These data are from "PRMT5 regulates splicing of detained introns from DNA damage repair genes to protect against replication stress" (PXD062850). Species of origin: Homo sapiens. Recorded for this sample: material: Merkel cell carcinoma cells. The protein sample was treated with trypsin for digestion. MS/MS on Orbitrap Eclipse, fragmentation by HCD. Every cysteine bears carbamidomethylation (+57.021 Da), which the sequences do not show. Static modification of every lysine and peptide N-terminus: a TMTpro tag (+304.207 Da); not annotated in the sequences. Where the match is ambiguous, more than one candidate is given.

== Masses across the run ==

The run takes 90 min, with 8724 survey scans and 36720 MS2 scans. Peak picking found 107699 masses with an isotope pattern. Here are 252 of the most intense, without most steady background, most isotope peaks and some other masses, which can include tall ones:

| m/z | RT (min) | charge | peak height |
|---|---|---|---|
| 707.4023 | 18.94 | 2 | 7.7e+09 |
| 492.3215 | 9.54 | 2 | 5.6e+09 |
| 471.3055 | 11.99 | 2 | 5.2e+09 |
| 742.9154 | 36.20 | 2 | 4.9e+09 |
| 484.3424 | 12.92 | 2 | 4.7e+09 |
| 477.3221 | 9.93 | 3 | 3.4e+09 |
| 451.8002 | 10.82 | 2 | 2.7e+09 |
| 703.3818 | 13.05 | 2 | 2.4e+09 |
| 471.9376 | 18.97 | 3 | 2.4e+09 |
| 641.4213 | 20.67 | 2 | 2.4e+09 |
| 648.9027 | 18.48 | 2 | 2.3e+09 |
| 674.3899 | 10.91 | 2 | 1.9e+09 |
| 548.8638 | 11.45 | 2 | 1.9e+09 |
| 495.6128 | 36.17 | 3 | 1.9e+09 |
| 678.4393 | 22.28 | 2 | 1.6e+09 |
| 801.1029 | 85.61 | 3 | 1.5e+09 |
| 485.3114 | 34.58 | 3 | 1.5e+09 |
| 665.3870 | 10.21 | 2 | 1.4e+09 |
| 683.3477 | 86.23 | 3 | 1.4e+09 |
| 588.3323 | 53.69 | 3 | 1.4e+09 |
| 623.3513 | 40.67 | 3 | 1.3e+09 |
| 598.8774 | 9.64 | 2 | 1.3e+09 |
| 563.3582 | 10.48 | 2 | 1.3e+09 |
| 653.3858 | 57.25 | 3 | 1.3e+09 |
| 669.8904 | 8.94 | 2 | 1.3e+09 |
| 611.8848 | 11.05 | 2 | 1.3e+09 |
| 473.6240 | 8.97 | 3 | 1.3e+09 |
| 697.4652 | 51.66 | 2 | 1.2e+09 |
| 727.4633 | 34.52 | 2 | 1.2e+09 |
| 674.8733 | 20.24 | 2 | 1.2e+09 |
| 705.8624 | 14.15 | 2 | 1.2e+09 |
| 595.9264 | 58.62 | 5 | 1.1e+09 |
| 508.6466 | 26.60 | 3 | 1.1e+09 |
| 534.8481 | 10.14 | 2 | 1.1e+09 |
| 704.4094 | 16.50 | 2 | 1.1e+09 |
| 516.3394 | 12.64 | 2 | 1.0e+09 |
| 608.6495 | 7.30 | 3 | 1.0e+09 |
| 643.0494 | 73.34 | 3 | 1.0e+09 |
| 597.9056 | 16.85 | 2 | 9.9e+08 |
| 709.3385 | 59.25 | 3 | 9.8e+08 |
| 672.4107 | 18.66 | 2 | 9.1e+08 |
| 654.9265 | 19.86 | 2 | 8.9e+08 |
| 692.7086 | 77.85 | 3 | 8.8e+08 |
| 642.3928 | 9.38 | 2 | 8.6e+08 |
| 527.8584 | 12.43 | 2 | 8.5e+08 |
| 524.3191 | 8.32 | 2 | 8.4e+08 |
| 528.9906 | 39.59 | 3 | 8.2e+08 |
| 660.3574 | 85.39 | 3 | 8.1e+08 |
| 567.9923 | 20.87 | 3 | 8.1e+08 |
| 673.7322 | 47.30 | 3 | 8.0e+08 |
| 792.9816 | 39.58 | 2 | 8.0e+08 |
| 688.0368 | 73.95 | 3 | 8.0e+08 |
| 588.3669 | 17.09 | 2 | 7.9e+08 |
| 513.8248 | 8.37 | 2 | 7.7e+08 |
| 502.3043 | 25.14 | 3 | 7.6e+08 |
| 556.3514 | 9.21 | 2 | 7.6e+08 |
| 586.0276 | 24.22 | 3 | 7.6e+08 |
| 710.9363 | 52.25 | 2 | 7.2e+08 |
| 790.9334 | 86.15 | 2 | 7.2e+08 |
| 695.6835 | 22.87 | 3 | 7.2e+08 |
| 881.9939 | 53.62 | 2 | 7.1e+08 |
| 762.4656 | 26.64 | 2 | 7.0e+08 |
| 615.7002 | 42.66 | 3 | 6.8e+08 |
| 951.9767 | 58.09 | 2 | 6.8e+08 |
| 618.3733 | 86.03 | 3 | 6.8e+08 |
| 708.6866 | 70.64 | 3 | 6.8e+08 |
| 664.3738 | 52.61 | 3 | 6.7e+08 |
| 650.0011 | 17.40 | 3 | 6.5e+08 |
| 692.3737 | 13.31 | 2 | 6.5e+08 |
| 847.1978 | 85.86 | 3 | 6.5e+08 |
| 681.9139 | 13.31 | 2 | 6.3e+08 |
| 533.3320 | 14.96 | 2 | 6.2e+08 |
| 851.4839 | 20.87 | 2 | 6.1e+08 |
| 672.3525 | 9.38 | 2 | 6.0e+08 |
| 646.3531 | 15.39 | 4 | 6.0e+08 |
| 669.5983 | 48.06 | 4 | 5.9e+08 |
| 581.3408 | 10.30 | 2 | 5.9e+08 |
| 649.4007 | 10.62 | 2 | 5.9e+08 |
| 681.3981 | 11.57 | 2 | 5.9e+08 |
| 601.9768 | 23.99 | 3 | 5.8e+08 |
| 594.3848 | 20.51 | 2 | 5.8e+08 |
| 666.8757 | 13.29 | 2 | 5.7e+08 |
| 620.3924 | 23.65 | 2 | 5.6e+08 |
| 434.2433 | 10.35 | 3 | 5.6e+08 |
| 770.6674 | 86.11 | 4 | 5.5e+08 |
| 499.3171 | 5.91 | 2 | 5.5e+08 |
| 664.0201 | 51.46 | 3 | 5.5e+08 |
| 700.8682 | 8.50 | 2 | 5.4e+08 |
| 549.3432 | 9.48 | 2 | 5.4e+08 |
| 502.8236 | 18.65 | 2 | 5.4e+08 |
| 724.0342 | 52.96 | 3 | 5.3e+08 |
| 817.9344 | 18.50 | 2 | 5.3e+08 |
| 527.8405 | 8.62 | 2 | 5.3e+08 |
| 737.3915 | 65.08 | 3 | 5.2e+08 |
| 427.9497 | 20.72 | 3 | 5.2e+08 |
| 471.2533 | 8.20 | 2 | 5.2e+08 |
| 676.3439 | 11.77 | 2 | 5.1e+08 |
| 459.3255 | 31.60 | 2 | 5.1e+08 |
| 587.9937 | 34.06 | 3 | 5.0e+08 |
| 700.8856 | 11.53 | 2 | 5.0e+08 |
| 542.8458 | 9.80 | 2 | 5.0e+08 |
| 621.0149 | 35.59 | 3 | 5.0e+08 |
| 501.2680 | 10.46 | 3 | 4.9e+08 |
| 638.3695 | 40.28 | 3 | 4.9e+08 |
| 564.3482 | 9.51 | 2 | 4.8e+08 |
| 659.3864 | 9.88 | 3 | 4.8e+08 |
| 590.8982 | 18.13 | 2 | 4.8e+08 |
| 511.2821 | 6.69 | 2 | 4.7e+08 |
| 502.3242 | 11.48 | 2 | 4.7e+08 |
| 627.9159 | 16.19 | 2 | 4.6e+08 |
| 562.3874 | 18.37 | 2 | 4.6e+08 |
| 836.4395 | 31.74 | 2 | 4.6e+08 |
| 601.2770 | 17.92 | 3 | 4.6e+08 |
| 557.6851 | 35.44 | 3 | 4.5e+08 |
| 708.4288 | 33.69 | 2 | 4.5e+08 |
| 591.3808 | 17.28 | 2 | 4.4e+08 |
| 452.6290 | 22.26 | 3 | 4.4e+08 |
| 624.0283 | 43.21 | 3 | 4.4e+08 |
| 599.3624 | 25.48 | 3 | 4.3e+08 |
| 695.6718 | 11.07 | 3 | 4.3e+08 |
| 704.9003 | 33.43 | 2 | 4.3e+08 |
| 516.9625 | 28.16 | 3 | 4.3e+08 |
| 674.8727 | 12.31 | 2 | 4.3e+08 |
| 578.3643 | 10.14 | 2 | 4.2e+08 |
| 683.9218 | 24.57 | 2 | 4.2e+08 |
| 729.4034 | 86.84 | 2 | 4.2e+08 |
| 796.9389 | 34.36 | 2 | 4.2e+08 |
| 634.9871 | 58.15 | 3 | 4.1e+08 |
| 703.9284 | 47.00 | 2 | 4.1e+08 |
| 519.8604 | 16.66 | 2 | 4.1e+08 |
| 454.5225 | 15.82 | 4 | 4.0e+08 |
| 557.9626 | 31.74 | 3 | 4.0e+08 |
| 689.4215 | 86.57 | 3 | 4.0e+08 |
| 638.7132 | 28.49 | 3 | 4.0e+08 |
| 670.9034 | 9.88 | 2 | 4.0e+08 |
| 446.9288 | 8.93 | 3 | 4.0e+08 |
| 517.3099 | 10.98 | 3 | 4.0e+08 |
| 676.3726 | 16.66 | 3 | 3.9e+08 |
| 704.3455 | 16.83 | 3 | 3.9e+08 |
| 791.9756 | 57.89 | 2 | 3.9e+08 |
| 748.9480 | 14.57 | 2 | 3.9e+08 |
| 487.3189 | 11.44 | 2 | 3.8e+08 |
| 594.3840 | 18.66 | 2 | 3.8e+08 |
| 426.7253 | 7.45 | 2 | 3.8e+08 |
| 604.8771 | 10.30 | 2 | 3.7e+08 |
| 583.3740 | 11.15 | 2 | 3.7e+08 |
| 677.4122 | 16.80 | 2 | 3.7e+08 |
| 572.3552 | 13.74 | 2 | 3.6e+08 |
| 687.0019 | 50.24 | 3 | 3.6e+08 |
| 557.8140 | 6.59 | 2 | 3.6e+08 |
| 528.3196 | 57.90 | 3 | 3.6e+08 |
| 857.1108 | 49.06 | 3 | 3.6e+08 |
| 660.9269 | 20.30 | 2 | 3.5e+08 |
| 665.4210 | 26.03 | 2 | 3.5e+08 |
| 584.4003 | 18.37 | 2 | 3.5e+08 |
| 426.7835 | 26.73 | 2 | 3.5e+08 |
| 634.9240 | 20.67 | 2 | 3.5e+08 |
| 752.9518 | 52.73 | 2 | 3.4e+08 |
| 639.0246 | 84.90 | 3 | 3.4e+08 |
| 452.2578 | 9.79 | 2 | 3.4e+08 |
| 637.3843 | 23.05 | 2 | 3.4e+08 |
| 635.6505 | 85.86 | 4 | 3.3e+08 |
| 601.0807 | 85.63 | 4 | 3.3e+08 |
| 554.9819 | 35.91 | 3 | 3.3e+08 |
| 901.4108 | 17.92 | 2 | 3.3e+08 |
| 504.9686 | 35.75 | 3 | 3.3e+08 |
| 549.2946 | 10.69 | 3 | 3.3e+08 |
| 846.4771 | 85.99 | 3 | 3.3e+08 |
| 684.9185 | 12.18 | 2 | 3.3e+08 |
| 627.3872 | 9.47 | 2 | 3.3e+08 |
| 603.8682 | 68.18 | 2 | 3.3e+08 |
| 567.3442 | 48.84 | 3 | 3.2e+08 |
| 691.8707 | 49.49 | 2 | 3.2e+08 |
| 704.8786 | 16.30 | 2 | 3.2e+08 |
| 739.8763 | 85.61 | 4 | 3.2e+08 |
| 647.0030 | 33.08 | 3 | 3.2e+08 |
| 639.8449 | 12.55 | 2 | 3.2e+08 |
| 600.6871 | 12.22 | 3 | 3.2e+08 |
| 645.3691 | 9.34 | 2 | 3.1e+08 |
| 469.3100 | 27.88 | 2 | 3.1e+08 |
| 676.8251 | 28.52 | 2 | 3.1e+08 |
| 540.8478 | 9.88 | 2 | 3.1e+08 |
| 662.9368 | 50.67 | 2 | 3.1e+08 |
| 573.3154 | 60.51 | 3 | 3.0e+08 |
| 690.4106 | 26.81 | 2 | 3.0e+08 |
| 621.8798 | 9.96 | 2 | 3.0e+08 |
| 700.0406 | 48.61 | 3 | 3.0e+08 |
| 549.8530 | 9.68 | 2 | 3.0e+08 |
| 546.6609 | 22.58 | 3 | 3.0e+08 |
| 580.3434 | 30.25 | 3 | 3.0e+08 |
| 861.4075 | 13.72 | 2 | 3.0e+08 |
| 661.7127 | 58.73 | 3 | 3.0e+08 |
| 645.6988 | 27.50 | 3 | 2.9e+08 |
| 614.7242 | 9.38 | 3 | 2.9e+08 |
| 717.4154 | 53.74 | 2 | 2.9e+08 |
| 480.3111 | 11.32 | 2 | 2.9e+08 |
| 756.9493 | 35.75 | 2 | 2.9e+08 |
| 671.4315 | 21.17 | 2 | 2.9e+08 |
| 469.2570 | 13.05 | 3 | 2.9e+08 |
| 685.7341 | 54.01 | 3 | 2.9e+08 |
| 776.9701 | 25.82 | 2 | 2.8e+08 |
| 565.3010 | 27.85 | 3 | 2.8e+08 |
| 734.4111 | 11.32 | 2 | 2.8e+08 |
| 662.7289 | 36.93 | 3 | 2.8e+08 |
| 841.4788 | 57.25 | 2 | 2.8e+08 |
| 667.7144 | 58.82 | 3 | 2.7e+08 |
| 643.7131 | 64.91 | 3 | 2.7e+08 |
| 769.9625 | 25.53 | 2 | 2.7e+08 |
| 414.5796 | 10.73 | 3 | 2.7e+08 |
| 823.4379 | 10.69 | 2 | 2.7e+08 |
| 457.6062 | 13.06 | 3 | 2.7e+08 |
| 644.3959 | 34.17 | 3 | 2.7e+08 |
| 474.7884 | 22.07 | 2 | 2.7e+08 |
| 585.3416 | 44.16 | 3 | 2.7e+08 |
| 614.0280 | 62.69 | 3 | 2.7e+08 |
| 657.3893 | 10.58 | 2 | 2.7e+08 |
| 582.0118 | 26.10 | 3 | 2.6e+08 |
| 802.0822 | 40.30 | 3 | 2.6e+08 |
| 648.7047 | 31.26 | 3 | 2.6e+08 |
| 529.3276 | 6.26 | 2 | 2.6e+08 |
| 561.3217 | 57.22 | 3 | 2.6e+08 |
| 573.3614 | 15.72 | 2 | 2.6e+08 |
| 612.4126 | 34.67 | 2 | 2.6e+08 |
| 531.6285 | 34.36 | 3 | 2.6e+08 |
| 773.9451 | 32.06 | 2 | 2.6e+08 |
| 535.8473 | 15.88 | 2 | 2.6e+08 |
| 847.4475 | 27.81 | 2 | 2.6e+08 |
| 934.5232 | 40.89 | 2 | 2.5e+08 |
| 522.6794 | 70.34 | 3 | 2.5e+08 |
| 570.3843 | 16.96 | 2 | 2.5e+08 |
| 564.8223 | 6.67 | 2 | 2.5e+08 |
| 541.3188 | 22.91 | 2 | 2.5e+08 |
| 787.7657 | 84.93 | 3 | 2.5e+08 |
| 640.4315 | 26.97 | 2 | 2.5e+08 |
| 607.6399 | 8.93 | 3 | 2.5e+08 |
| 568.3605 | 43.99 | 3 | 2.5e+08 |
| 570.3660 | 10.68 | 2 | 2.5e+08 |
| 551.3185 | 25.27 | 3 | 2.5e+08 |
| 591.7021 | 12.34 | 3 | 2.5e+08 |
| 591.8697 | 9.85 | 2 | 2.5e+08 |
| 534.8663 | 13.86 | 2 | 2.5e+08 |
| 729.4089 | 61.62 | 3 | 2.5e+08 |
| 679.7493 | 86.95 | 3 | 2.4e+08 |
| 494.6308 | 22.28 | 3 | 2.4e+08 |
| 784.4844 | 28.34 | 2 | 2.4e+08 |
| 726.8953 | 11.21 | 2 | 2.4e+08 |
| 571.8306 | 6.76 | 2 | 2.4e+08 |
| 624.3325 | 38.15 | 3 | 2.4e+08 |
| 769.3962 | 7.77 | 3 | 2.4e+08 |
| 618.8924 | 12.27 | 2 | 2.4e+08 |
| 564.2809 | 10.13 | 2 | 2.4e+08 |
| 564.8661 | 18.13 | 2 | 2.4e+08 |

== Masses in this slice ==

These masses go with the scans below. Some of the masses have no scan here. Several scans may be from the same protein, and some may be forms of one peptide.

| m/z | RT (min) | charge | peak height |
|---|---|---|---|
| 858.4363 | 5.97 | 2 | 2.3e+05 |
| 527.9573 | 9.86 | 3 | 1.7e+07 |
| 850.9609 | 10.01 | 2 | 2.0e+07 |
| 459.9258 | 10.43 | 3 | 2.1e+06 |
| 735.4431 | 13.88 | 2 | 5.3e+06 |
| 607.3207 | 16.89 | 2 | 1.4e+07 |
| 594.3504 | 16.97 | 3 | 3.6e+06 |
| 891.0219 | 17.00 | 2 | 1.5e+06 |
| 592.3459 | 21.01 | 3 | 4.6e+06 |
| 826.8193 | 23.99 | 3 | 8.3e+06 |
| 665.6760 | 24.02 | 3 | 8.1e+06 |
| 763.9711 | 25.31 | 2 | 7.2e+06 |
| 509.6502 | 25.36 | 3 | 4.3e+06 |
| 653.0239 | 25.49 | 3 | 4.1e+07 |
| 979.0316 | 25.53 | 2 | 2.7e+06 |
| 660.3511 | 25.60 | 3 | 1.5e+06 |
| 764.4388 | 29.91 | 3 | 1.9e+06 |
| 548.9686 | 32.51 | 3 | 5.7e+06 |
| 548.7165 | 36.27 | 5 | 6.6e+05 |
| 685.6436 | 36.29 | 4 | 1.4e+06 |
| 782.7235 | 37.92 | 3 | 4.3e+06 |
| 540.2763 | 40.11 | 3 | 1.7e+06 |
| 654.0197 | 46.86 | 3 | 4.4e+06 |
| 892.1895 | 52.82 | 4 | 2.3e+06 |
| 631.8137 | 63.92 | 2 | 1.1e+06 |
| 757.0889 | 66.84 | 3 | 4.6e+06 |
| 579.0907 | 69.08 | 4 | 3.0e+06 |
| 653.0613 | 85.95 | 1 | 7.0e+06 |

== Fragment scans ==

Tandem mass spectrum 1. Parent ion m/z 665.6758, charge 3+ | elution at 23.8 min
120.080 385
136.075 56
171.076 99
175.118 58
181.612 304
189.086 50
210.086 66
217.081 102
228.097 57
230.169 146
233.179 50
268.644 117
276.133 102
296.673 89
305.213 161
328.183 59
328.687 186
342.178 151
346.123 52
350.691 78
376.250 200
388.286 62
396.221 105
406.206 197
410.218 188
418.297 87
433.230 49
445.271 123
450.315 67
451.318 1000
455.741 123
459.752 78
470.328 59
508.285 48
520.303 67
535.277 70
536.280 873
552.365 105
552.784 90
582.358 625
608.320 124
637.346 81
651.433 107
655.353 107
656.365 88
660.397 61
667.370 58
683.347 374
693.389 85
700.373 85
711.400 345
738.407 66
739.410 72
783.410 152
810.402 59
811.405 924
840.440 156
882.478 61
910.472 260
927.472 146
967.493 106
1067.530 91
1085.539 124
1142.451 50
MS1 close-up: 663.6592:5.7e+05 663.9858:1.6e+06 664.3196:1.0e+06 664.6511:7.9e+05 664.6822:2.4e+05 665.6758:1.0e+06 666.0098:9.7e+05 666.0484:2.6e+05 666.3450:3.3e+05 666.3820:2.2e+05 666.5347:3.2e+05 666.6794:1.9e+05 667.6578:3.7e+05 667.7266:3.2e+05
Fragment assignments: 451.318: y1 +K, 582.358: y2 +M, 711.400: y3 +E, 840.440: y4 +E, 927.472: y5 +S, 1085.539: y7 +GT, 376.250: b1 +A, 536.280: b2 +C, 683.347: b3 +F, 811.405: b4 +Q, 910.472: b5 +V, 967.493: b6 +G, 693.389: y3-H2O, 1067.530: y7-H2O, 508.285: a2, 655.353: a3, 783.410: a4, 882.478: a5, 171.076: int. TS-H2O, 189.086: int. TS, 217.081: int. SE, 276.133: int. FQ, 346.123: int. SEE, 120.080: immonium F, 305.213: cleaved tag
Candidate: ACFQVGTSEEMK 99%
From: Nuclear pore complex protein Nup214 (NUP214, P35658)

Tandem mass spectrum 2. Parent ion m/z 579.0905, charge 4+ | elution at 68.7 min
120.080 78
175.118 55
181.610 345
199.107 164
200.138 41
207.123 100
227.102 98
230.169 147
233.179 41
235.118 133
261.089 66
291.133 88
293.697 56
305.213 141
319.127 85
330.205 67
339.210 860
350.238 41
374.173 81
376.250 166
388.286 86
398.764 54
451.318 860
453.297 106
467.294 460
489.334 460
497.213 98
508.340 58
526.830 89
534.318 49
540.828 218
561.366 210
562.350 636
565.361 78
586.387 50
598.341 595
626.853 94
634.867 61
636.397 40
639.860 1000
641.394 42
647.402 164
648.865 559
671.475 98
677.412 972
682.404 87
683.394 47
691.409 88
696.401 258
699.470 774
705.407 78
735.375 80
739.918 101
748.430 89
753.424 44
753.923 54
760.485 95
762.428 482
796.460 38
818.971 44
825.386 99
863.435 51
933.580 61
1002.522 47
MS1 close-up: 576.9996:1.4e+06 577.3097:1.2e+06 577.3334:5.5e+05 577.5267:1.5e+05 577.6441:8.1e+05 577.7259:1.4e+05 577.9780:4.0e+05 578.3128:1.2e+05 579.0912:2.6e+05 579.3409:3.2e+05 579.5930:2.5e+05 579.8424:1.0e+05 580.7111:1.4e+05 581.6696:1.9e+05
Fragment assignments: 451.318: y1 +K, 677.412: y3 +PE, 339.210: y3^2, 376.250: b1 +A, 489.334: b2 +L, 586.387: b3 +P, 699.470: b4 +L, 933.580: b6 +PH, 467.294: b6^2, 540.828: b7^2 +F, 598.341: b8^2 +D, 648.865: b9^2 +T, 705.407: b10^2 +I, 762.428: b11^2 +N, 818.971: b12^2 +L, 562.350: y2-H2O, 330.205: y3-H2O^2, 639.860: b9-H2O^2, 696.401: b10-H2O^2, 753.424: b11-H2O^2, 671.475: a4, 199.107: int. PE-CO, 207.123: int. PH-CO, 227.102: int. PE, 235.118: int. PH, 497.213: int. PHFD, 120.080: immonium F, 305.213: cleaved tag, 753.923: b11-H2O^2 isotope
Candidate: ALPLPHFDTINLPEK 99%
From: Targeting protein for Xklp2 (TPX2, Q9ULW0)

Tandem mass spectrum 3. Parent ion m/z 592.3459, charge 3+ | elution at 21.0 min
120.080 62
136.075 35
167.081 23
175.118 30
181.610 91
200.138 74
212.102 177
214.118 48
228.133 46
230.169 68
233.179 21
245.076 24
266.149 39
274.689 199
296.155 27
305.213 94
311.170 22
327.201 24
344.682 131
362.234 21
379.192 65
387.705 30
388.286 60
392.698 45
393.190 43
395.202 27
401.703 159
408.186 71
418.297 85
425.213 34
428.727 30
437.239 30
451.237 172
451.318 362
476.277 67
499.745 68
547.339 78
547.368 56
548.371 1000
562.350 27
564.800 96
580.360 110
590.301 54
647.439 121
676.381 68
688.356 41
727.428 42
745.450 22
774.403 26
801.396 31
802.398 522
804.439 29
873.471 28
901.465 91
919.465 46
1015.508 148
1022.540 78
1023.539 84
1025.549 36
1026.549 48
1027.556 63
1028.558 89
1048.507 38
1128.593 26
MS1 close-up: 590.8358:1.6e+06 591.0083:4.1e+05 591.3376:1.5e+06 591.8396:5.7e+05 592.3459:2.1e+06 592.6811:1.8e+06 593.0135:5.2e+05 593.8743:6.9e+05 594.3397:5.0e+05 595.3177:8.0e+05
Fragment assignments: 451.318: y1 +K, 548.371: y2 +P, 274.689: y2^2, 647.439: y3 +V, 362.234: b1 +G, 476.277: b2 +N, 688.356: b4 +DP, 802.398: b5 +N, 901.465: b6 +V, 1015.508: b7 +N, 1128.593: b8 +I, 774.403: a5, 873.471: a6, 200.138: int. NI-CO, 212.102: int. PN, 214.118: int. NV, 228.133: int. NI, 311.170: int. PNV, 327.201: int. VNI, 425.213: int. PNVN, 305.213: cleaved tag
Candidate: GNDPNVNIVPK 99%
From: Protein PRRC2C (PRRC2C, Q9Y520)

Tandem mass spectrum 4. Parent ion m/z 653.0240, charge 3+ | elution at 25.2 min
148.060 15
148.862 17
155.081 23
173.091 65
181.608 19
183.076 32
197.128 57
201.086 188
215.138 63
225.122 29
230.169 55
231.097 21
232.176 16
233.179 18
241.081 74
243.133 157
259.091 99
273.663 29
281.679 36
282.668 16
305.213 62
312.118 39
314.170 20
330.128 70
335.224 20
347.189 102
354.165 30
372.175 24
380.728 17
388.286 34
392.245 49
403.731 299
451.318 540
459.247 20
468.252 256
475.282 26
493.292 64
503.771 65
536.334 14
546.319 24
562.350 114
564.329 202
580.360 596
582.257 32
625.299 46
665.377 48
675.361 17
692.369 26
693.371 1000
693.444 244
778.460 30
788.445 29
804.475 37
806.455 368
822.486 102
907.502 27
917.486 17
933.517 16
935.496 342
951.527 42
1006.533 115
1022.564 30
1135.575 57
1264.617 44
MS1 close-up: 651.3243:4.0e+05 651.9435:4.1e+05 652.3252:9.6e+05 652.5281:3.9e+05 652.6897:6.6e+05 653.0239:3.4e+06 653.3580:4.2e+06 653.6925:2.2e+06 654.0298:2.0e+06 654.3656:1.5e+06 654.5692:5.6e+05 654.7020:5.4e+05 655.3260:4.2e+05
Fragment assignments: 451.318: y1 +K, 580.360: y2 +E, 693.444: y3 +L, 822.486: y4 +E, 951.527: y5 +E, 1022.564: y6 +A, 392.245: b1 +S, 493.292: b2 +T, 564.329: b3 +A, 693.371: b4 +E, 806.455: b5 +L, 935.496: b6 +E, 1006.533: b7 +A, 1135.575: b8 +E, 1264.617: b9 +E, 562.350: y2-H2O, 281.679: y2-H2O^2, 804.475: y4-H2O, 933.517: y5-H2O, 475.282: b2-H2O, 546.319: b3-H2O, 675.361: b4-H2O, 788.445: b5-H2O, 917.486: b6-H2O, 536.334: a3, 665.377: a4, 778.460: a5, 907.502: a6, 155.081: int. TA-H2O, 173.091: int. TA, 183.076: int. AE-H2O, 201.086: int. AE, 215.138: int. EL-CO, 225.122: int. EL-H2O, 231.097: int. EE-CO, 241.081: int. EE-H2O, 243.133: int. EL, 259.091: int. EE, 312.118: int. EAE-H2O, 314.170: int. AEL, 330.128: int. EAE, 354.165: int. ELE-H2O, 372.175: int. ELE, 305.213: cleaved tag
Candidate: STAELEAEELEK 99%
From: Targeting protein for Xklp2 (TPX2, Q9ULW0)

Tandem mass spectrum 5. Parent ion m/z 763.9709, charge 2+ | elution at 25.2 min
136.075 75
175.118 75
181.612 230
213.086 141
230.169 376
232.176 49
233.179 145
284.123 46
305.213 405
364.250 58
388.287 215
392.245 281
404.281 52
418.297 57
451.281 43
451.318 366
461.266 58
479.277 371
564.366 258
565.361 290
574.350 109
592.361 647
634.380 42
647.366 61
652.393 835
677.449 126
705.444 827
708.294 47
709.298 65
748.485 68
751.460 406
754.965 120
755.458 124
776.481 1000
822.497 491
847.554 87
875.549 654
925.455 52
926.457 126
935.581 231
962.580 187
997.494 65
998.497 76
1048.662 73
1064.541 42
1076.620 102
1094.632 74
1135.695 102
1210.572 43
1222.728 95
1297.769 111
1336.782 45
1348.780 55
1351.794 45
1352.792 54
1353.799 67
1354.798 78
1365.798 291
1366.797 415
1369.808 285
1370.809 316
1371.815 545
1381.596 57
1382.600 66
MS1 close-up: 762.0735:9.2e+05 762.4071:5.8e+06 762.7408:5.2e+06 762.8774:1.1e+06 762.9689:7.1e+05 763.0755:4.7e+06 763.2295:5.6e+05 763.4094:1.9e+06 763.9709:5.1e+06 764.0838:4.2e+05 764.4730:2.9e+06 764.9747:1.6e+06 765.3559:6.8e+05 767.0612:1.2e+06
Fragment assignments: 451.318: y1 +K, 565.361: y2 +N, 652.393: y3 +S, 751.460: y4 +V, 822.497: y5 +A, 935.581: y6 +L, 1048.662: y7 +L, 1135.695: y8 +S, 392.245: b1 +S, 479.277: b2 +S, 592.361: b3 +L, 705.444: b4 +L, 776.481: b5 +A, 875.549: b6 +V, 962.580: b7 +S, 1076.620: b8 +N, 634.380: y3-H2O, 461.266: b2-H2O, 574.350: b3-H2O, 364.250: a1, 451.281: a2, 564.366: a3, 677.449: a4, 748.485: a5, 847.554: a6, 754.965: prec-H2O^2, 755.458: prec-NH3^2, 305.213: cleaved tag
Candidate: SSLLAVSNK 99%
From: Nuclear pore complex protein Nup214 (NUP214, P35658)

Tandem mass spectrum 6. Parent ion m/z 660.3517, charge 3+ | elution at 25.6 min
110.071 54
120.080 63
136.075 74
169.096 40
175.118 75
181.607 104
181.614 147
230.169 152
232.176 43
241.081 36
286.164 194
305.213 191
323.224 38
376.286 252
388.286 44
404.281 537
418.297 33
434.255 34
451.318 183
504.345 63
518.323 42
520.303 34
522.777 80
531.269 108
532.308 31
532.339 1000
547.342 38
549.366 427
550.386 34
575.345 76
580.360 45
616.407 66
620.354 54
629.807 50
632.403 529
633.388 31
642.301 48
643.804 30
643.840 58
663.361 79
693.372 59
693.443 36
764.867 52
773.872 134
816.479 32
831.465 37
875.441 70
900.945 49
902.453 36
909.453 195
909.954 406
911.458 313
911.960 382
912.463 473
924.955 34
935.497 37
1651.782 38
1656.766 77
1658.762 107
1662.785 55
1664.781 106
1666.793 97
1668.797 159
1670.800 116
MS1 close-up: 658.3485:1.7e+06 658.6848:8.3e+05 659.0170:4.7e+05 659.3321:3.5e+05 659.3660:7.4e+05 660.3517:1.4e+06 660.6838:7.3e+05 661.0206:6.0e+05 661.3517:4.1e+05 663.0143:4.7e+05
Fragment assignments: 451.318: y1 +K, 580.360: y2 +E, 693.443: y3 +L, 522.777: y6^2 +AEE[+21.9819], 643.840: y8^2 +LE, 693.372: b4, 935.497: b6 +LE, 305.213: cleaved tag
Candidate: STAELEAEELEK + a sodium ion in place of a proton (+21.982 Da) (site open) 40%
From: Targeting protein for Xklp2 (TPX2, Q9ULW0), if the peptide is right

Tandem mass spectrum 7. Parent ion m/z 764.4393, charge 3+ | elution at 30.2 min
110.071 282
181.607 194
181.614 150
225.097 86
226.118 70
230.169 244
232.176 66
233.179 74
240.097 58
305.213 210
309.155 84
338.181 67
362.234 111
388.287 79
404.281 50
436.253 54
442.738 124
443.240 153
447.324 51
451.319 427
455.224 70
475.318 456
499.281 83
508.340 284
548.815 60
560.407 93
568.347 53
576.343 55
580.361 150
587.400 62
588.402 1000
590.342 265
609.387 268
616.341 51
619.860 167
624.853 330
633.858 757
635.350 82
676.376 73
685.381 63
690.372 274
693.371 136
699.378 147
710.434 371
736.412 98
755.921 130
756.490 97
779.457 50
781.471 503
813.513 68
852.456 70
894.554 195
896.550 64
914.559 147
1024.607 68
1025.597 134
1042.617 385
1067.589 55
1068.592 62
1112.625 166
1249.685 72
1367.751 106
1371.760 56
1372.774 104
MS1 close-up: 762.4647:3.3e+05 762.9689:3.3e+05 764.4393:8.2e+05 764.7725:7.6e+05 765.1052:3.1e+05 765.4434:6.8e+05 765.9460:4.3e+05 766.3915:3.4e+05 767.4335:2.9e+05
Fragment assignments: 451.319: y1 +K, 508.340: y2 +G, 609.387: y3 +T, 710.434: y4 +T, 781.471: y5 +A, 894.554: y6 +I, 1025.597: y7 +M, 1112.625: y8 +S, 1249.685: y9 +H, 852.456: y14^2, 362.234: b1 +G, 475.318: b2 +L, 588.402: b3 +I, 756.490: b5 +PA, 813.513: b6 +G, 914.559: b7 +T, 1042.617: b8 +Q, 590.342: b9^2 +H, 633.858: b10^2 +S, 699.378: b11^2 +M, 755.921: b12^2 +I, 616.341: y9-H2O^2, 896.550: b7-H2O, 1024.607: b8-H2O, 624.853: b10-H2O^2, 690.372: b11-H2O^2, 447.324: a2, 560.407: a3, 225.097: int. HS, 226.118: int. PAG, 455.224: int. PAGTQ, 110.071: immonium H, 305.213: cleaved tag
Candidate: GLIPAGTQHSMIATTGK 99%
From: Protein PRRC2C (PRRC2C, Q9Y520)

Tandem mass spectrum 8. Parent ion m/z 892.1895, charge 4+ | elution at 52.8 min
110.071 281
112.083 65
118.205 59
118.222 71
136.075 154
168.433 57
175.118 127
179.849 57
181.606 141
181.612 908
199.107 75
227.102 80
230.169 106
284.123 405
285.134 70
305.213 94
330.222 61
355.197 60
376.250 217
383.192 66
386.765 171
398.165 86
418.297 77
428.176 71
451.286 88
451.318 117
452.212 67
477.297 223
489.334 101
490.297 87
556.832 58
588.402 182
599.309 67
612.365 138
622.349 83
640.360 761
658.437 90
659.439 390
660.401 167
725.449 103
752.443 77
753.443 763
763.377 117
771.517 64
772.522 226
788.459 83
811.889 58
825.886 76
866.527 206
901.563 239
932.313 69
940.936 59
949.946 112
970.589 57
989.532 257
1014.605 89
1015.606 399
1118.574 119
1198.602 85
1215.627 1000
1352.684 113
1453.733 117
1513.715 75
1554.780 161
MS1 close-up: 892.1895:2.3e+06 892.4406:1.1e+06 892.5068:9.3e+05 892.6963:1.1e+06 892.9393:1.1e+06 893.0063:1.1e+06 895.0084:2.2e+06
Fragment assignments: 175.118: y1 +R, 490.297: y4 +LTT, 660.401: y6 +GI, 788.459: y7 +Q, 989.532: y9 +SN, 1118.574: y10 +E, 1215.627: y11 +P, 1352.684: y12 +H, 1453.733: y13 +T, 1554.780: y14 +T, 376.250: b1 +A, 477.297: b2 +T, 640.360: b3 +Y, 753.443: b4 +L, 866.527: b5 +I, 1513.715: b12, 825.886: b13^2 +H, 949.946: b15^2 +FT, 1198.602: y11-NH3, 599.309: y11-H2O^2, 622.349: b3-H2O, 940.936: b15-H2O^2, 612.365: a3, 725.449: a4, 199.107: int. PE-CO, 227.102: int. PE, 285.134: int. HF, 428.176: int. PESN, 110.071: immonium H, 136.075: immonium Y, 305.213: cleaved tag
Candidate: ATYLIMGGDDGDHFTITTHPESNQGILTTR 99%
From: Cadherin-3 (CDH3, P22223)

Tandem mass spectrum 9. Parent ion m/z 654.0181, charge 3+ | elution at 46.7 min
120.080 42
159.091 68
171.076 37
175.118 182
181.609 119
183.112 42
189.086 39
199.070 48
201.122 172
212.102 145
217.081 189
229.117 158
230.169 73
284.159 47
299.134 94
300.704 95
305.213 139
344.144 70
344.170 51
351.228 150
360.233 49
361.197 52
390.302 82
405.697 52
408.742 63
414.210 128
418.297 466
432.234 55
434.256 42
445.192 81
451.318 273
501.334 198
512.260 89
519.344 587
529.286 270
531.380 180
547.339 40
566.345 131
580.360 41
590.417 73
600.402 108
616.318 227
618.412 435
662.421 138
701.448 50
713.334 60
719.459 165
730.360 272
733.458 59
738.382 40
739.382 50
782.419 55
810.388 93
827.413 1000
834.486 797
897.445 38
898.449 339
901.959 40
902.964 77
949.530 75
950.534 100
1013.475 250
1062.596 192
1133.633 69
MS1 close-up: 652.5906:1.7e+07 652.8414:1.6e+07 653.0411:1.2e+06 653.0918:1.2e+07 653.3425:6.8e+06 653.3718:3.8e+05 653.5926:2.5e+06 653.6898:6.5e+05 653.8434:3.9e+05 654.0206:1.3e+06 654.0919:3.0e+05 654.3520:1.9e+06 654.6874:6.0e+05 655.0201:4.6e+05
Fragment assignments: 175.118: y1 +R, 361.197: y2 +W, 432.234: y3 +A, 529.286: y4 +P, 616.318: y5 +S, 730.360: y6 +N, 827.413: y7 +P, 414.210: y7^2, 898.449: y8 +A, 1013.475: y9 +D, 418.297: b1 +L, 519.344: b2 +T, 618.412: b3 +V, 719.459: b4 +T, 834.486: b5 +D, 1062.596: b7 +LD, 1133.633: b8 +A, 344.170: y2-NH3, 512.260: y4-NH3, 713.334: y6-NH3, 810.388: y7-NH3, 405.697: y7-NH3^2, 501.334: b2-H2O, 600.402: b3-H2O, 701.448: b4-H2O, 390.302: a1, 590.417: a3, 183.112: int. TV-H2O, 189.086: int. TD-CO, 199.070: int. TD-H2O, 201.122: int. TV, 212.102: int. PN, 217.081: int. TD, 229.117: int. DL, 299.134: int. PNS, 344.144: int. DLD, 445.192: int. TDLD, 159.091: immonium W, 305.213: cleaved tag
Candidate: LTVTDLDAPNSPAWR 99%
From: Cadherin-3 (CDH3, P22223)

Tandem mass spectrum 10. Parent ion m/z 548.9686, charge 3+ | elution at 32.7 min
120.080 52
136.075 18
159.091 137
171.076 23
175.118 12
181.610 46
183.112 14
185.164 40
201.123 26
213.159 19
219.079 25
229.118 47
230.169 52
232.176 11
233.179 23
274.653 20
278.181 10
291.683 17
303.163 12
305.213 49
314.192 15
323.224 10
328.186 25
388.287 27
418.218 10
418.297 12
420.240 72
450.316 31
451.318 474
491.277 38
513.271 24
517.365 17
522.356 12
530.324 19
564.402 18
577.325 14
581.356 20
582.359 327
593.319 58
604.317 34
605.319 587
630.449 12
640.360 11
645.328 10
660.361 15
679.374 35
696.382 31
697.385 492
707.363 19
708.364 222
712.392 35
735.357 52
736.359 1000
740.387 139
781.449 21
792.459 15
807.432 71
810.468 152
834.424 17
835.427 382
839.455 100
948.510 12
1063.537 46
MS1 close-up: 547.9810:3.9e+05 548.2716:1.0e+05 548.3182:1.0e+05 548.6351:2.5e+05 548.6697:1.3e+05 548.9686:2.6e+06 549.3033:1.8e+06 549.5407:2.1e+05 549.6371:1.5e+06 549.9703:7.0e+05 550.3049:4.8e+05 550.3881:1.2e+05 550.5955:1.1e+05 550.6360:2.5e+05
Fragment assignments: 451.318: y1 +K, 582.359: y2 +M, 291.683: y2^2, 697.385: y3 +D, 810.468: y4 +I, 420.240: b1 +D, 491.277: b2 +A, 605.319: b4 +GG, 736.359: b5 +M, 835.427: b6 +V, 948.510: b7 +I, 1063.537: b8 +D, 679.374: y3-H2O, 792.459: y4-H2O, 577.325: a4, 708.364: a5, 807.432: a6, 185.164: int. VI-CO, 201.123: int. ID-CO, 213.159: int. VI, 229.118: int. ID, 328.186: int. VID, 305.213: cleaved tag
Candidate: DAGGMVIDMK 99%
From: Nuclear pore complex protein Nup214 (NUP214, P35658)

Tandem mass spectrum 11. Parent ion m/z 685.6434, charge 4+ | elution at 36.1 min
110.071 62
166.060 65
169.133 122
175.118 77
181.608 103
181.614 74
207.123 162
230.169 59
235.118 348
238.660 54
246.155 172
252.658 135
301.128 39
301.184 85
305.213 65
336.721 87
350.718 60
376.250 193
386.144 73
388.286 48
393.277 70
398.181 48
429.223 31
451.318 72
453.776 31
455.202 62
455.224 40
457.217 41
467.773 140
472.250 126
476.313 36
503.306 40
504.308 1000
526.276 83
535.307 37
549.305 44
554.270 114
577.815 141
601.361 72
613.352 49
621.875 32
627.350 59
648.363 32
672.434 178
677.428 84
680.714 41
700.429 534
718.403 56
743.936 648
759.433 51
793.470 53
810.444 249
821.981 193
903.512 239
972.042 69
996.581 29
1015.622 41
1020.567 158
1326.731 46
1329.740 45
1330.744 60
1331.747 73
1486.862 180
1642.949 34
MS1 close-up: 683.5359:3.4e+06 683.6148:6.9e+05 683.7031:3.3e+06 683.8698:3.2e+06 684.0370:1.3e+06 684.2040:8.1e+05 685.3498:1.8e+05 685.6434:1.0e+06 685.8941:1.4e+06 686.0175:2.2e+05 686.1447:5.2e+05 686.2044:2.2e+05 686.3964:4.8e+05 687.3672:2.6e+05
Fragment assignments: 175.118: y1 +R, 246.155: y2 +A, 472.250: y4 +PE, 810.444: y7 +PQI, 621.875: y8^2 +K, 1486.862: y10 +PF, 743.936: y10^2, 793.470: y11^2 +V, 1642.949: y12 +G, 821.981: y12^2, 903.512: y13^2 +Y, 972.042: y14^2 +H, 648.363: y14^3, 1020.567: y15^2 +P, 680.714: y15^3, 376.250: b1 +A, 504.308: b2 +Q, 601.361: b3 +P, 700.429: b4 +V, 467.773: b6^2 +PH, 549.305: b7^2 +Y, 577.815: b8^2 +G, 627.350: b9^2 +V, 455.224: y4-NH3, 476.313: a2, 672.434: a4, 207.123: int. PH-CO, 235.118: int. PH, 301.128: int. HY, 398.181: int. PHY, 455.202: int. PHYG, 457.217: int. HYGV, 554.270: int. PHYGV, 677.428: int. PFK, 1015.622: int. PFKPQI, 110.071: immonium H, 305.213: cleaved tag
Candidate: AQPVPHYGVPFKPQIPEAR 99%
From: Targeting protein for Xklp2 (TPX2, Q9ULW0)

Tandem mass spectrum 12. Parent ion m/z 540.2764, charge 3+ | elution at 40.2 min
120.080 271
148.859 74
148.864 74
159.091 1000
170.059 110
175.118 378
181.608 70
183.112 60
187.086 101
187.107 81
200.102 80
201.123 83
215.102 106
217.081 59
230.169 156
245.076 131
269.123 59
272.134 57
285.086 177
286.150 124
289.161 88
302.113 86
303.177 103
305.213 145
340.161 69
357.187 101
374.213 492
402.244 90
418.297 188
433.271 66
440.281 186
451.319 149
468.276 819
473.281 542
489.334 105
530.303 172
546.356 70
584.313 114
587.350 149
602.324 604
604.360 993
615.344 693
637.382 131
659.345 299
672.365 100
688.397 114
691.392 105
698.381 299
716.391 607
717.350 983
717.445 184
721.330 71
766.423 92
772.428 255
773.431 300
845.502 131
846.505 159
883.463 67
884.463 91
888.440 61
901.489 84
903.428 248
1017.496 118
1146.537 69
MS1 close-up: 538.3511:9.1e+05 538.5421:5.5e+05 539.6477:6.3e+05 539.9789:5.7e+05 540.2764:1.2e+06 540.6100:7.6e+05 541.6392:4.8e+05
Fragment assignments: 175.118: y1 +R, 303.177: y2 +Q, 374.213: y3 +A, 473.281: y4 +V, 602.324: y5 +E, 717.350: y6 +D, 903.428: y7 +W, 468.276: b1 +Y, 615.344: b2 +F, 716.391: b3 +T, 1017.496: b5 +WD, 1146.537: b6 +E, 286.150: y2-NH3, 357.187: y3-NH3, 584.313: y5-H2O, 698.381: b3-H2O, 884.463: b4-H2O, 440.281: a1, 587.350: a2, 688.397: a3, 200.102: int. AQ, 217.081: int. DE-CO, 245.076: int. DE, 302.113: int. WD, 120.080: immonium F, 159.091: immonium W, 305.213: cleaved tag
Candidate: YFTWDEVAQR 99%
From: Acyl-CoA (8-3)-desaturase (FADS1, O60427)
Likely interfering peptide: LADIQIEQLNR, 3+, precursor 539.65. Ions: 289.161: y2, 402.244: y3, 489.334: b2, 530.303: y4, 604.360: b3, 659.345: y5, 717.445: b4, 772.428: y6, 845.502: b5

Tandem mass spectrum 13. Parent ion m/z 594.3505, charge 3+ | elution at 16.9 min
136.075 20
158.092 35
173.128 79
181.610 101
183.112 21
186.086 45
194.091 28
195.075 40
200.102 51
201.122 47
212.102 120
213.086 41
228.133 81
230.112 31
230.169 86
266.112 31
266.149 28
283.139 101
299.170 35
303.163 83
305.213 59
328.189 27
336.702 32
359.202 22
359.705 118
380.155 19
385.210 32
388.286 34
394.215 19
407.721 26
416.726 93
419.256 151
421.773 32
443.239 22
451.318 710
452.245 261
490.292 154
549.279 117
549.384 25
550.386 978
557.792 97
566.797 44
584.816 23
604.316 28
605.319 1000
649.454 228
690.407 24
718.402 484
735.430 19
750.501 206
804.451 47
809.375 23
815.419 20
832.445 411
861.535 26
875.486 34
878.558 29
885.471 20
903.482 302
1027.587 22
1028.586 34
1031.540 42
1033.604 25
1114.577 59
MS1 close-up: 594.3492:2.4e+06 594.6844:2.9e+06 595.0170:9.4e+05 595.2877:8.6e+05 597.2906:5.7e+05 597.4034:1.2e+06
Fragment assignments: 451.318: y1 +K, 550.386: y2 +V, 649.454: y3 +V, 750.501: y4 +T, 878.558: y5 +Q, 419.256: b1 +N, 490.292: b2 +A, 605.319: b3 +D, 718.402: b4 +L, 832.445: b5 +N, 903.482: b6 +A, 1031.540: b7 +Q, 861.535: y5-NH3, 815.419: b5-NH3, 885.471: b6-H2O, 1114.577: b8-H2O, 690.407: a4, 804.451: a5, 875.486: a6, 158.092: int. NA-CO, 173.128: int. TV-CO, 183.112: int. TV-H2O, 186.086: int. NA, 200.102: int. AQ, 201.122: int. TV, 212.102: int. QT-H2O, 228.133: int. LN, 230.112: int. QT, 299.170: int. LNA, 305.213: cleaved tag
Candidate: NADLNAQTVVK 99%
From: Protein PRRC2C (PRRC2C, Q9Y520)

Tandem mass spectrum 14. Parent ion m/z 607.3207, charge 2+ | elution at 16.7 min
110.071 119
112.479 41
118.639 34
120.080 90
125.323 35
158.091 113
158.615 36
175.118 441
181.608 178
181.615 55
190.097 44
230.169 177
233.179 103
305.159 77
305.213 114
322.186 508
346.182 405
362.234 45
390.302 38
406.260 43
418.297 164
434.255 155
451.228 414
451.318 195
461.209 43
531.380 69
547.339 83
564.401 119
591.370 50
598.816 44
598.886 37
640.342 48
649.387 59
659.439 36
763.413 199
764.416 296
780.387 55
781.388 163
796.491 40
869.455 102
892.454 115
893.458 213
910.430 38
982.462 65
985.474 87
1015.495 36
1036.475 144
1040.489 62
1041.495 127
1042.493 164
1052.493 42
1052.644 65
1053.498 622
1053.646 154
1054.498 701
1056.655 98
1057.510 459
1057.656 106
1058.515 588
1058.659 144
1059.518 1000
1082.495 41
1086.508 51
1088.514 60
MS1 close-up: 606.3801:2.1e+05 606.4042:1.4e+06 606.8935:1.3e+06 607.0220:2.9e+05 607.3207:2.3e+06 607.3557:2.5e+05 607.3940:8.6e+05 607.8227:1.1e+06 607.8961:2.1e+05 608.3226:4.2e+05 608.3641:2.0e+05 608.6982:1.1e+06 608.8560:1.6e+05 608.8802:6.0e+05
Fragment assignments: 175.118: y1 +R, 322.186: y2 +F, 451.228: y3 +E, 780.387: y6 +LTD, 434.255: b1 +E, 547.339: b2 +L, 763.413: b4 +TD, 892.454: b5 +E, 158.091: y1-NH3, 305.159: y2-NH3, 406.260: a1, 120.080: immonium F, 305.213: cleaved tag
Candidate: ELTDEFR 95%
From: Acyl-CoA (8-3)-desaturase (FADS1, O60427)

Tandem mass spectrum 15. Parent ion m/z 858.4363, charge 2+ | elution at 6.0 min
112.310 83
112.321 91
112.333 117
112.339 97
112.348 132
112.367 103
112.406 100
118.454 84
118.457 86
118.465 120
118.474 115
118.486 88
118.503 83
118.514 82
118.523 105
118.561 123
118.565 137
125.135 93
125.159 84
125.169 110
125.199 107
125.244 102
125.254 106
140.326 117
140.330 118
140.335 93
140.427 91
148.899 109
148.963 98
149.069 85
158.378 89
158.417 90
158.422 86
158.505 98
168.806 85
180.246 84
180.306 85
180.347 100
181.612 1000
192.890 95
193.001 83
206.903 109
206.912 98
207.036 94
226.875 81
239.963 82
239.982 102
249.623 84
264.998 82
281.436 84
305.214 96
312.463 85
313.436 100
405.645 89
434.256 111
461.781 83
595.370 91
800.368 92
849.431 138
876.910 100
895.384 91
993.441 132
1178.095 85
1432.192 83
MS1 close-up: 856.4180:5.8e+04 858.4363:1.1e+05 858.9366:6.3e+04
Fragment assignments: 595.370: y3 +GSK, 434.256: b1 +E, 993.441: b6, 849.431: prec-H2O^2, 305.214: cleaved tag
Candidate: ENNSEDQGSK 40%
From: Protein PRRC2C (PRRC2C, Q9Y520), if the peptide is right

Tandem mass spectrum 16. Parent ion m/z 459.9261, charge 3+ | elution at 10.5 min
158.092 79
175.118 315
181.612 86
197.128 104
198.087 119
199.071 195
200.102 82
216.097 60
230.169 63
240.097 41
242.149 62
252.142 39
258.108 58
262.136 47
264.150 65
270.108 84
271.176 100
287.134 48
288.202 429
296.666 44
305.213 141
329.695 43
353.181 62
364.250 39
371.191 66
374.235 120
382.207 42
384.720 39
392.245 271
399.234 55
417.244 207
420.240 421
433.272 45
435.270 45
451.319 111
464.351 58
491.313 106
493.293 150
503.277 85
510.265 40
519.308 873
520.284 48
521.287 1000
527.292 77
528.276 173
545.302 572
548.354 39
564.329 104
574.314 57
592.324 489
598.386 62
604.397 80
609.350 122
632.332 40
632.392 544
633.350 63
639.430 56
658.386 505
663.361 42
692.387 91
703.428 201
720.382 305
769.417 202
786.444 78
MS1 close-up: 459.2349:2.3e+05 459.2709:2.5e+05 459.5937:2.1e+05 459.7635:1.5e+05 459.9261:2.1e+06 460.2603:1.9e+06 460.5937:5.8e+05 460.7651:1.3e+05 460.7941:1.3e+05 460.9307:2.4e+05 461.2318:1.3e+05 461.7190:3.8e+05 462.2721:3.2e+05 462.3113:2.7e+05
Fragment assignments: 175.118: y1 +R, 288.202: y2 +I, 417.244: y3 +E, 545.302: y4 +Q, 658.386: y5 +L, 329.695: y5^2, 786.444: y6 +Q, 392.245: b1 +S, 521.287: b2 +E, 592.324: b3 +A, 720.382: b4 +Q, 158.092: y1-NH3, 271.176: y2-NH3, 399.234: y3-H2O, 527.292: y4-H2O, 528.276: y4-NH3, 264.150: y4-H2O^2, 769.417: y6-NH3, 384.720: y6-H2O^2, 420.240: y7-H2O^2, 503.277: b2-H2O, 574.314: b3-H2O, 364.250: a1, 493.293: a2, 564.329: a3, 692.387: a4, 200.102: int. AQ, 240.097: int. QE-H2O, 242.149: int. QL, 258.108: int. QE, 353.181: int. LQE-H2O, 371.191: int. LQE, 305.213: cleaved tag
Candidate: SEAQLQEIR 99%
From: Nuclear pore complex protein Nup214 (NUP214, P35658)

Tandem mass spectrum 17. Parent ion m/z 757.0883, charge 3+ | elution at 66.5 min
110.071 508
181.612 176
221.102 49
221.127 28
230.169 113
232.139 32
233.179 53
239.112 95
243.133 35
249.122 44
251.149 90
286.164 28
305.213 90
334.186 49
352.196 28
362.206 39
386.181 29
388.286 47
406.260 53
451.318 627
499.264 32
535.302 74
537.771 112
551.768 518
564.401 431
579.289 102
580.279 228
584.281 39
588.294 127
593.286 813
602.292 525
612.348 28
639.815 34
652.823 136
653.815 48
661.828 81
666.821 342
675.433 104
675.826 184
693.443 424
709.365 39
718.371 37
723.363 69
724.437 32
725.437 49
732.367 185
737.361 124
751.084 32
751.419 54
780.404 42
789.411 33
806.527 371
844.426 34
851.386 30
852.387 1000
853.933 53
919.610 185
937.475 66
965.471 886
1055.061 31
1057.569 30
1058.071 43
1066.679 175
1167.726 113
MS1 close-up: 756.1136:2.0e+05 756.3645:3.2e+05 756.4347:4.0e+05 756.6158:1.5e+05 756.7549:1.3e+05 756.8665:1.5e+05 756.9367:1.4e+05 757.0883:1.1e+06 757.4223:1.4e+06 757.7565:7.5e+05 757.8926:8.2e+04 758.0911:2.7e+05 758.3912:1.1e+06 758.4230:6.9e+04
Fragment assignments: 451.318: y1 +K, 564.401: y2 +I, 693.443: y3 +E, 806.527: y4 +L, 919.610: y5 +L, 1066.679: y6 +F, 1167.726: y7 +T, 406.260: b1 +T, 535.302: b2 +E, 737.361: b4 +SD, 852.387: b5 +D, 965.471: b6 +L, 551.768: b7^2 +H, 602.292: b8^2 +T, 675.826: b9^2 +F, 732.367: b10^2 +L, 675.433: y3-H2O, 593.286: b8-H2O^2, 666.821: b9-H2O^2, 723.363: b10-H2O^2, 844.426: b12-H2O^2, 709.365: a4, 937.475: a6, 751.084: prec-H2O^3, 221.102: int. HT-H2O, 221.127: int. TF-CO, 239.112: int. HT, 243.133: int. LE, 249.122: int. TF, 251.149: int. LH, 334.186: int. LHT-H2O, 352.196: int. LHT, 362.206: int. TFL, 386.181: int. HTF, 499.264: int. LHTF, 110.071: immonium H, 305.213: cleaved tag, 751.419: prec-H2O^3 isotope
Candidate: TESDDLHTFLLEIK 99%
From: Nuclear pore complex protein Nup214 (NUP214, P35658)

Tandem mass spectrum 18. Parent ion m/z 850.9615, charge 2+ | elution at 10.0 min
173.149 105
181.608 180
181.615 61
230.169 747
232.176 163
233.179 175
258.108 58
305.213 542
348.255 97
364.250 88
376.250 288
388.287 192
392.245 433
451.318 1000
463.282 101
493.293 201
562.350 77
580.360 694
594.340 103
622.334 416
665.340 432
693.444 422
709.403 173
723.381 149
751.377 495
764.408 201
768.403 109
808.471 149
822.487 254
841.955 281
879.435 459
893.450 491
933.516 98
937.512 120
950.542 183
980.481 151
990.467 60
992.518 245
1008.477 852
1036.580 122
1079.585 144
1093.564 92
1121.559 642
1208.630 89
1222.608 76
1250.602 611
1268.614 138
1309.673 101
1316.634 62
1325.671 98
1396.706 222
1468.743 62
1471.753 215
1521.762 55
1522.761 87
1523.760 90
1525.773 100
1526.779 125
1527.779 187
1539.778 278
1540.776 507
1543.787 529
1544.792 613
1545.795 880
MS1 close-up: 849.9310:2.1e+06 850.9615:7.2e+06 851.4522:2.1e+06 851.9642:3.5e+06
Fragment assignments: 451.318: y1 +K, 580.360: y2 +E, 693.444: y3 +L, 822.487: y4 +E, 950.542: y5 +Q, 1079.585: y6 +E, 1208.630: y7 +E, 1309.673: y8 +T, 392.245: b1 +S, 493.293: b2 +T, 622.334: b3 +E, 751.377: b4 +E, 879.435: b5 +Q, 1008.477: b6 +E, 1121.559: b7 +L, 1250.602: b8 +E, 562.350: y2-H2O, 933.516: y5-NH3, 990.467: b6-H2O, 364.250: a1, 594.340: a3, 723.381: a4, 980.481: a6, 1093.564: a7, 1222.608: a8, 841.955: prec-H2O^2, 258.108: int. EQ, 305.213: cleaved tag
Candidate: STEEQELEK 99%
From: Targeting protein for Xklp2 (TPX2, Q9ULW0)

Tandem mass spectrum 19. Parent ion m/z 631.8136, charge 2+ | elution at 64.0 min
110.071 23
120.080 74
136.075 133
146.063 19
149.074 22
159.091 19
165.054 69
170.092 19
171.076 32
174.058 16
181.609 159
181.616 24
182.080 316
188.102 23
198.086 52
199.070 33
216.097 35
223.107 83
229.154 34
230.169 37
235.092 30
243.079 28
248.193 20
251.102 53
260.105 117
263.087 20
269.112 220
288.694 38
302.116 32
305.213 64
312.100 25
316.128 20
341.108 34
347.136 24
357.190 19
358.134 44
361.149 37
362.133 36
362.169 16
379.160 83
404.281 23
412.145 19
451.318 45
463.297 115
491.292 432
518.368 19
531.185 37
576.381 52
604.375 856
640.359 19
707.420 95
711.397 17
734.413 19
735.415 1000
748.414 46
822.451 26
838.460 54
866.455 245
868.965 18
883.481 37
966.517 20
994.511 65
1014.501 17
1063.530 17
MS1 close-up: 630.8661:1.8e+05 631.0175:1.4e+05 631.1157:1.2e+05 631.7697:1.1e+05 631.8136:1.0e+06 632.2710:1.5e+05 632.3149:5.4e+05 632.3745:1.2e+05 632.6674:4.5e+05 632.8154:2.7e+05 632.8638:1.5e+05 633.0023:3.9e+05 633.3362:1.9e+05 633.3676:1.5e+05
Fragment assignments: 182.080: y1 +Y, 269.112: y2 +S, 491.292: b1 +W, 604.375: b2 +L, 735.415: b3 +M, 866.455: b4 +M, 994.511: b5 +Q, 251.102: y2-H2O, 379.160: y3-H2O, 1063.530: b6-H2O, 463.297: a1, 576.381: a2, 707.420: a3, 838.460: a4, 966.517: a5, 188.102: int. QS-CO, 198.086: int. QS-H2O, 216.097: int. QS, 235.092: int. MM-CO, 260.105: int. MQ, 263.087: int. MM, 347.136: int. MQS, 136.075: immonium Y, 159.091: immonium W, 305.213: cleaved tag
Candidate: WLMMQSY 99%
From: Protein PRRC2C (PRRC2C, Q9Y520)

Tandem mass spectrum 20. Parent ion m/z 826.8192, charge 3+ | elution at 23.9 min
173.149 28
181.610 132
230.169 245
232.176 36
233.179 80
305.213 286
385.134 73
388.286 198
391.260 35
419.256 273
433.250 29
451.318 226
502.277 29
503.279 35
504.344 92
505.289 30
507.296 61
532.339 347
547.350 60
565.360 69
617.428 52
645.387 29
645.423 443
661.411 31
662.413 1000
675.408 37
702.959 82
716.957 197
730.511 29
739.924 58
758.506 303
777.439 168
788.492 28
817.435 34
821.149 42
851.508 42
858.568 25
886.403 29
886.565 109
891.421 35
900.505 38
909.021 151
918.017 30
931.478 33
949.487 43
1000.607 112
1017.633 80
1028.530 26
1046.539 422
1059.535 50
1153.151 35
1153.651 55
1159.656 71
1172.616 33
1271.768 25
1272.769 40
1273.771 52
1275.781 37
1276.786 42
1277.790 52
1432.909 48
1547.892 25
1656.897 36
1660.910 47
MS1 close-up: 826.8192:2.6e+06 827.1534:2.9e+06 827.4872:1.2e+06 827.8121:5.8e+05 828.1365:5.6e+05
Fragment assignments: 451.318: y1 +K, 565.360: y2 +N, 662.413: y3 +P, 777.439: y4 +D, 949.487: y6 +GD, 1046.539: y7 +P, 739.924: y8^2 +K, 419.256: b1 +N, 532.339: b2 +L, 645.423: b3 +L, 758.506: b4 +I, 886.565: b5 +Q, 1000.607: b6 +N, 1432.909: b7 +K, 716.957: b7^2, 851.508: b10^2 +PGD, 909.021: b11^2 +D, 547.350: y2-H2O, 645.387: y3-NH3, 931.478: y6-H2O, 1028.530: y7-H2O, 900.505: b11-NH3^2, 391.260: a1, 504.344: a2, 617.428: a3, 730.511: a4, 858.568: a5, 821.149: prec-NH3^3, 385.134: int. PGDD, 675.408: int. QNK, 788.492: int. IQNK, 305.213: cleaved tag
Candidate: NLLIQNKPGDDPNK 99%
From: Nuclear pore complex protein Nup214 (NUP214, P35658)

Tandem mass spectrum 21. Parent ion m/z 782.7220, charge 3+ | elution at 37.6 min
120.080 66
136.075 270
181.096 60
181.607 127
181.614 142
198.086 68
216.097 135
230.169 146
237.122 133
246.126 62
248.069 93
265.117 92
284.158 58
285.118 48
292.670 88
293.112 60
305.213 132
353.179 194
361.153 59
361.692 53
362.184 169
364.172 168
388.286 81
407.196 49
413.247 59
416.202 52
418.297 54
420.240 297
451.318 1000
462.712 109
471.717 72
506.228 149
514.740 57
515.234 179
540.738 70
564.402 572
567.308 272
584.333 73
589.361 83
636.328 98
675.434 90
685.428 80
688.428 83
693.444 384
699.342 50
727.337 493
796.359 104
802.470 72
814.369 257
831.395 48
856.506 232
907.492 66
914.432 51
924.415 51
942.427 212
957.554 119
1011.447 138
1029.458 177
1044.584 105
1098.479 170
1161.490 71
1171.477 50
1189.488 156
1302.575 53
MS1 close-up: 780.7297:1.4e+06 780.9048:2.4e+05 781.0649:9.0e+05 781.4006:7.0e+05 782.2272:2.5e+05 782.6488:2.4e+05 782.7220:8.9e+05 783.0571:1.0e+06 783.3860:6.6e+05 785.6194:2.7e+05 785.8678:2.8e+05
Fragment assignments: 451.318: y1 +K, 564.402: y2 +L, 693.444: y3 +E, 856.506: y4 +Y, 957.554: y5 +T, 1044.584: y6 +S, 420.240: b1 +D, 567.308: b2 +F, 727.337: b3 +C, 814.369: b4 +S, 942.427: b5 +Q, 1029.458: b6 +S, 1189.488: b7 +C, 1302.575: b8 +L, 675.434: y3-H2O, 796.359: b4-H2O, 924.415: b5-H2O, 1011.447: b6-H2O, 1171.477: b7-H2O, 699.342: a3, 914.432: a5, 1161.490: a7, 198.086: int. SQ-H2O, 216.097: int. SQ, 237.122: int. TY-CO, 248.069: int. CS, 265.117: int. TY, 293.112: int. YE, 361.153: int. SCL, 120.080: immonium F, 136.075: immonium Y, 305.213: cleaved tag
Candidate: DFCSQSCLSTYELK 99%
From: Zinc finger MYM-type protein 4 (ZMYM4, Q5VZL5)

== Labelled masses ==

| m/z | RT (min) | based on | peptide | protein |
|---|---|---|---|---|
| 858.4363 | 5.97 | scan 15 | ENNSEDQGSK (only a guess) | PRRC2C, if the peptide is right |
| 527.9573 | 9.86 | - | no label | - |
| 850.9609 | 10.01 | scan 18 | STEEQELEK | TPX2 |
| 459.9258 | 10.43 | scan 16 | SEAQLQEIR | NUP214 |
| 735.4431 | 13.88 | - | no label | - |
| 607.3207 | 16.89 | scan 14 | ELTDEFR | FADS1 |
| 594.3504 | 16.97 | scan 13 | NADLNAQTVVK | PRRC2C |
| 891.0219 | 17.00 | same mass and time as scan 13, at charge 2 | NADLNAQTVVK | PRRC2C |
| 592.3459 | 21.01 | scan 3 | GNDPNVNIVPK | PRRC2C |
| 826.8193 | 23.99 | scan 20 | NLLIQNKPGDDPNK | NUP214 |
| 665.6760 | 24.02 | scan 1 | ACFQVGTSEEMK | NUP214 |
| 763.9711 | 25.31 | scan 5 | SSLLAVSNK | NUP214 |
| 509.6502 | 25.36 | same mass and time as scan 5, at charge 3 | SSLLAVSNK | NUP214 |
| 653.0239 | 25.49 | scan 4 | STAELEAEELEK | TPX2 |
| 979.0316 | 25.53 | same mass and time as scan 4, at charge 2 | STAELEAEELEK | TPX2 |
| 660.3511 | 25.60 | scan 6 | STAELEAEELEK + a sodium ion in place of a proton (+21.982 Da) (site open) (only a guess) | TPX2, if the peptide is right |
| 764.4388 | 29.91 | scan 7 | GLIPAGTQHSMIATTGK | PRRC2C |
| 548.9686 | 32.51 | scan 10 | DAGGMVIDMK | NUP214 |
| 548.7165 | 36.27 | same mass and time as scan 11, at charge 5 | AQPVPHYGVPFKPQIPEAR | TPX2 |
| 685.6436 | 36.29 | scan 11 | AQPVPHYGVPFKPQIPEAR | TPX2 |
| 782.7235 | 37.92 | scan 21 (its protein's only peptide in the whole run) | DFCSQSCLSTYELK | ZMYM4 (rests on one peptide) |
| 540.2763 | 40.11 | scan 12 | YFTWDEVAQR | FADS1 |
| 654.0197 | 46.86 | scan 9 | LTVTDLDAPNSPAWR | CDH3 |
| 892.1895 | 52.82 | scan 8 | ATYLIMGGDDGDHFTITTHPESNQGILTTR | CDH3 |
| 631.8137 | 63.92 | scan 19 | WLMMQSY | PRRC2C |
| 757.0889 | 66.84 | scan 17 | TESDDLHTFLLEIK | NUP214 |
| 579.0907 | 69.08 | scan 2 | ALPLPHFDTINLPEK | TPX2 |
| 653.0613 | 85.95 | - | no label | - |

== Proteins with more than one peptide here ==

- Scans 1, 5, 10, 16, 17 and 20: 6 peptides of Nuclear pore complex protein Nup214 (NUP214, P35658). These scans cover residues 39-47, 66-79, 147-156, 727-738, 742-755 and 807-815 of its 2090 residues.
- Scans 2, 4, 11 and 18: 4 peptides of Targeting protein for Xklp2 (TPX2, Q9ULW0). These scans cover residues 209-217, 385-396, 513-531 and 568-582 of its 747 residues. Scan 6 may belong here too.
- Scans 3, 7, 13 and 19: 4 peptides of Protein PRRC2C (PRRC2C, Q9Y520). These scans cover residues 69-79, 737-743, 1516-1526 and 2638-2654 of its 2896 residues. Scan 15 may belong here too.
- Scans 8 and 9: 2 peptides of Cadherin-3 (CDH3, P22223). These scans cover residues 349-393 of its 829 residues.
- Scans 12 and 14: 2 peptides of Acyl-CoA (8-3)-desaturase (FADS1, O60427). These scans cover residues 19-28 and 107-113 of its 444 residues.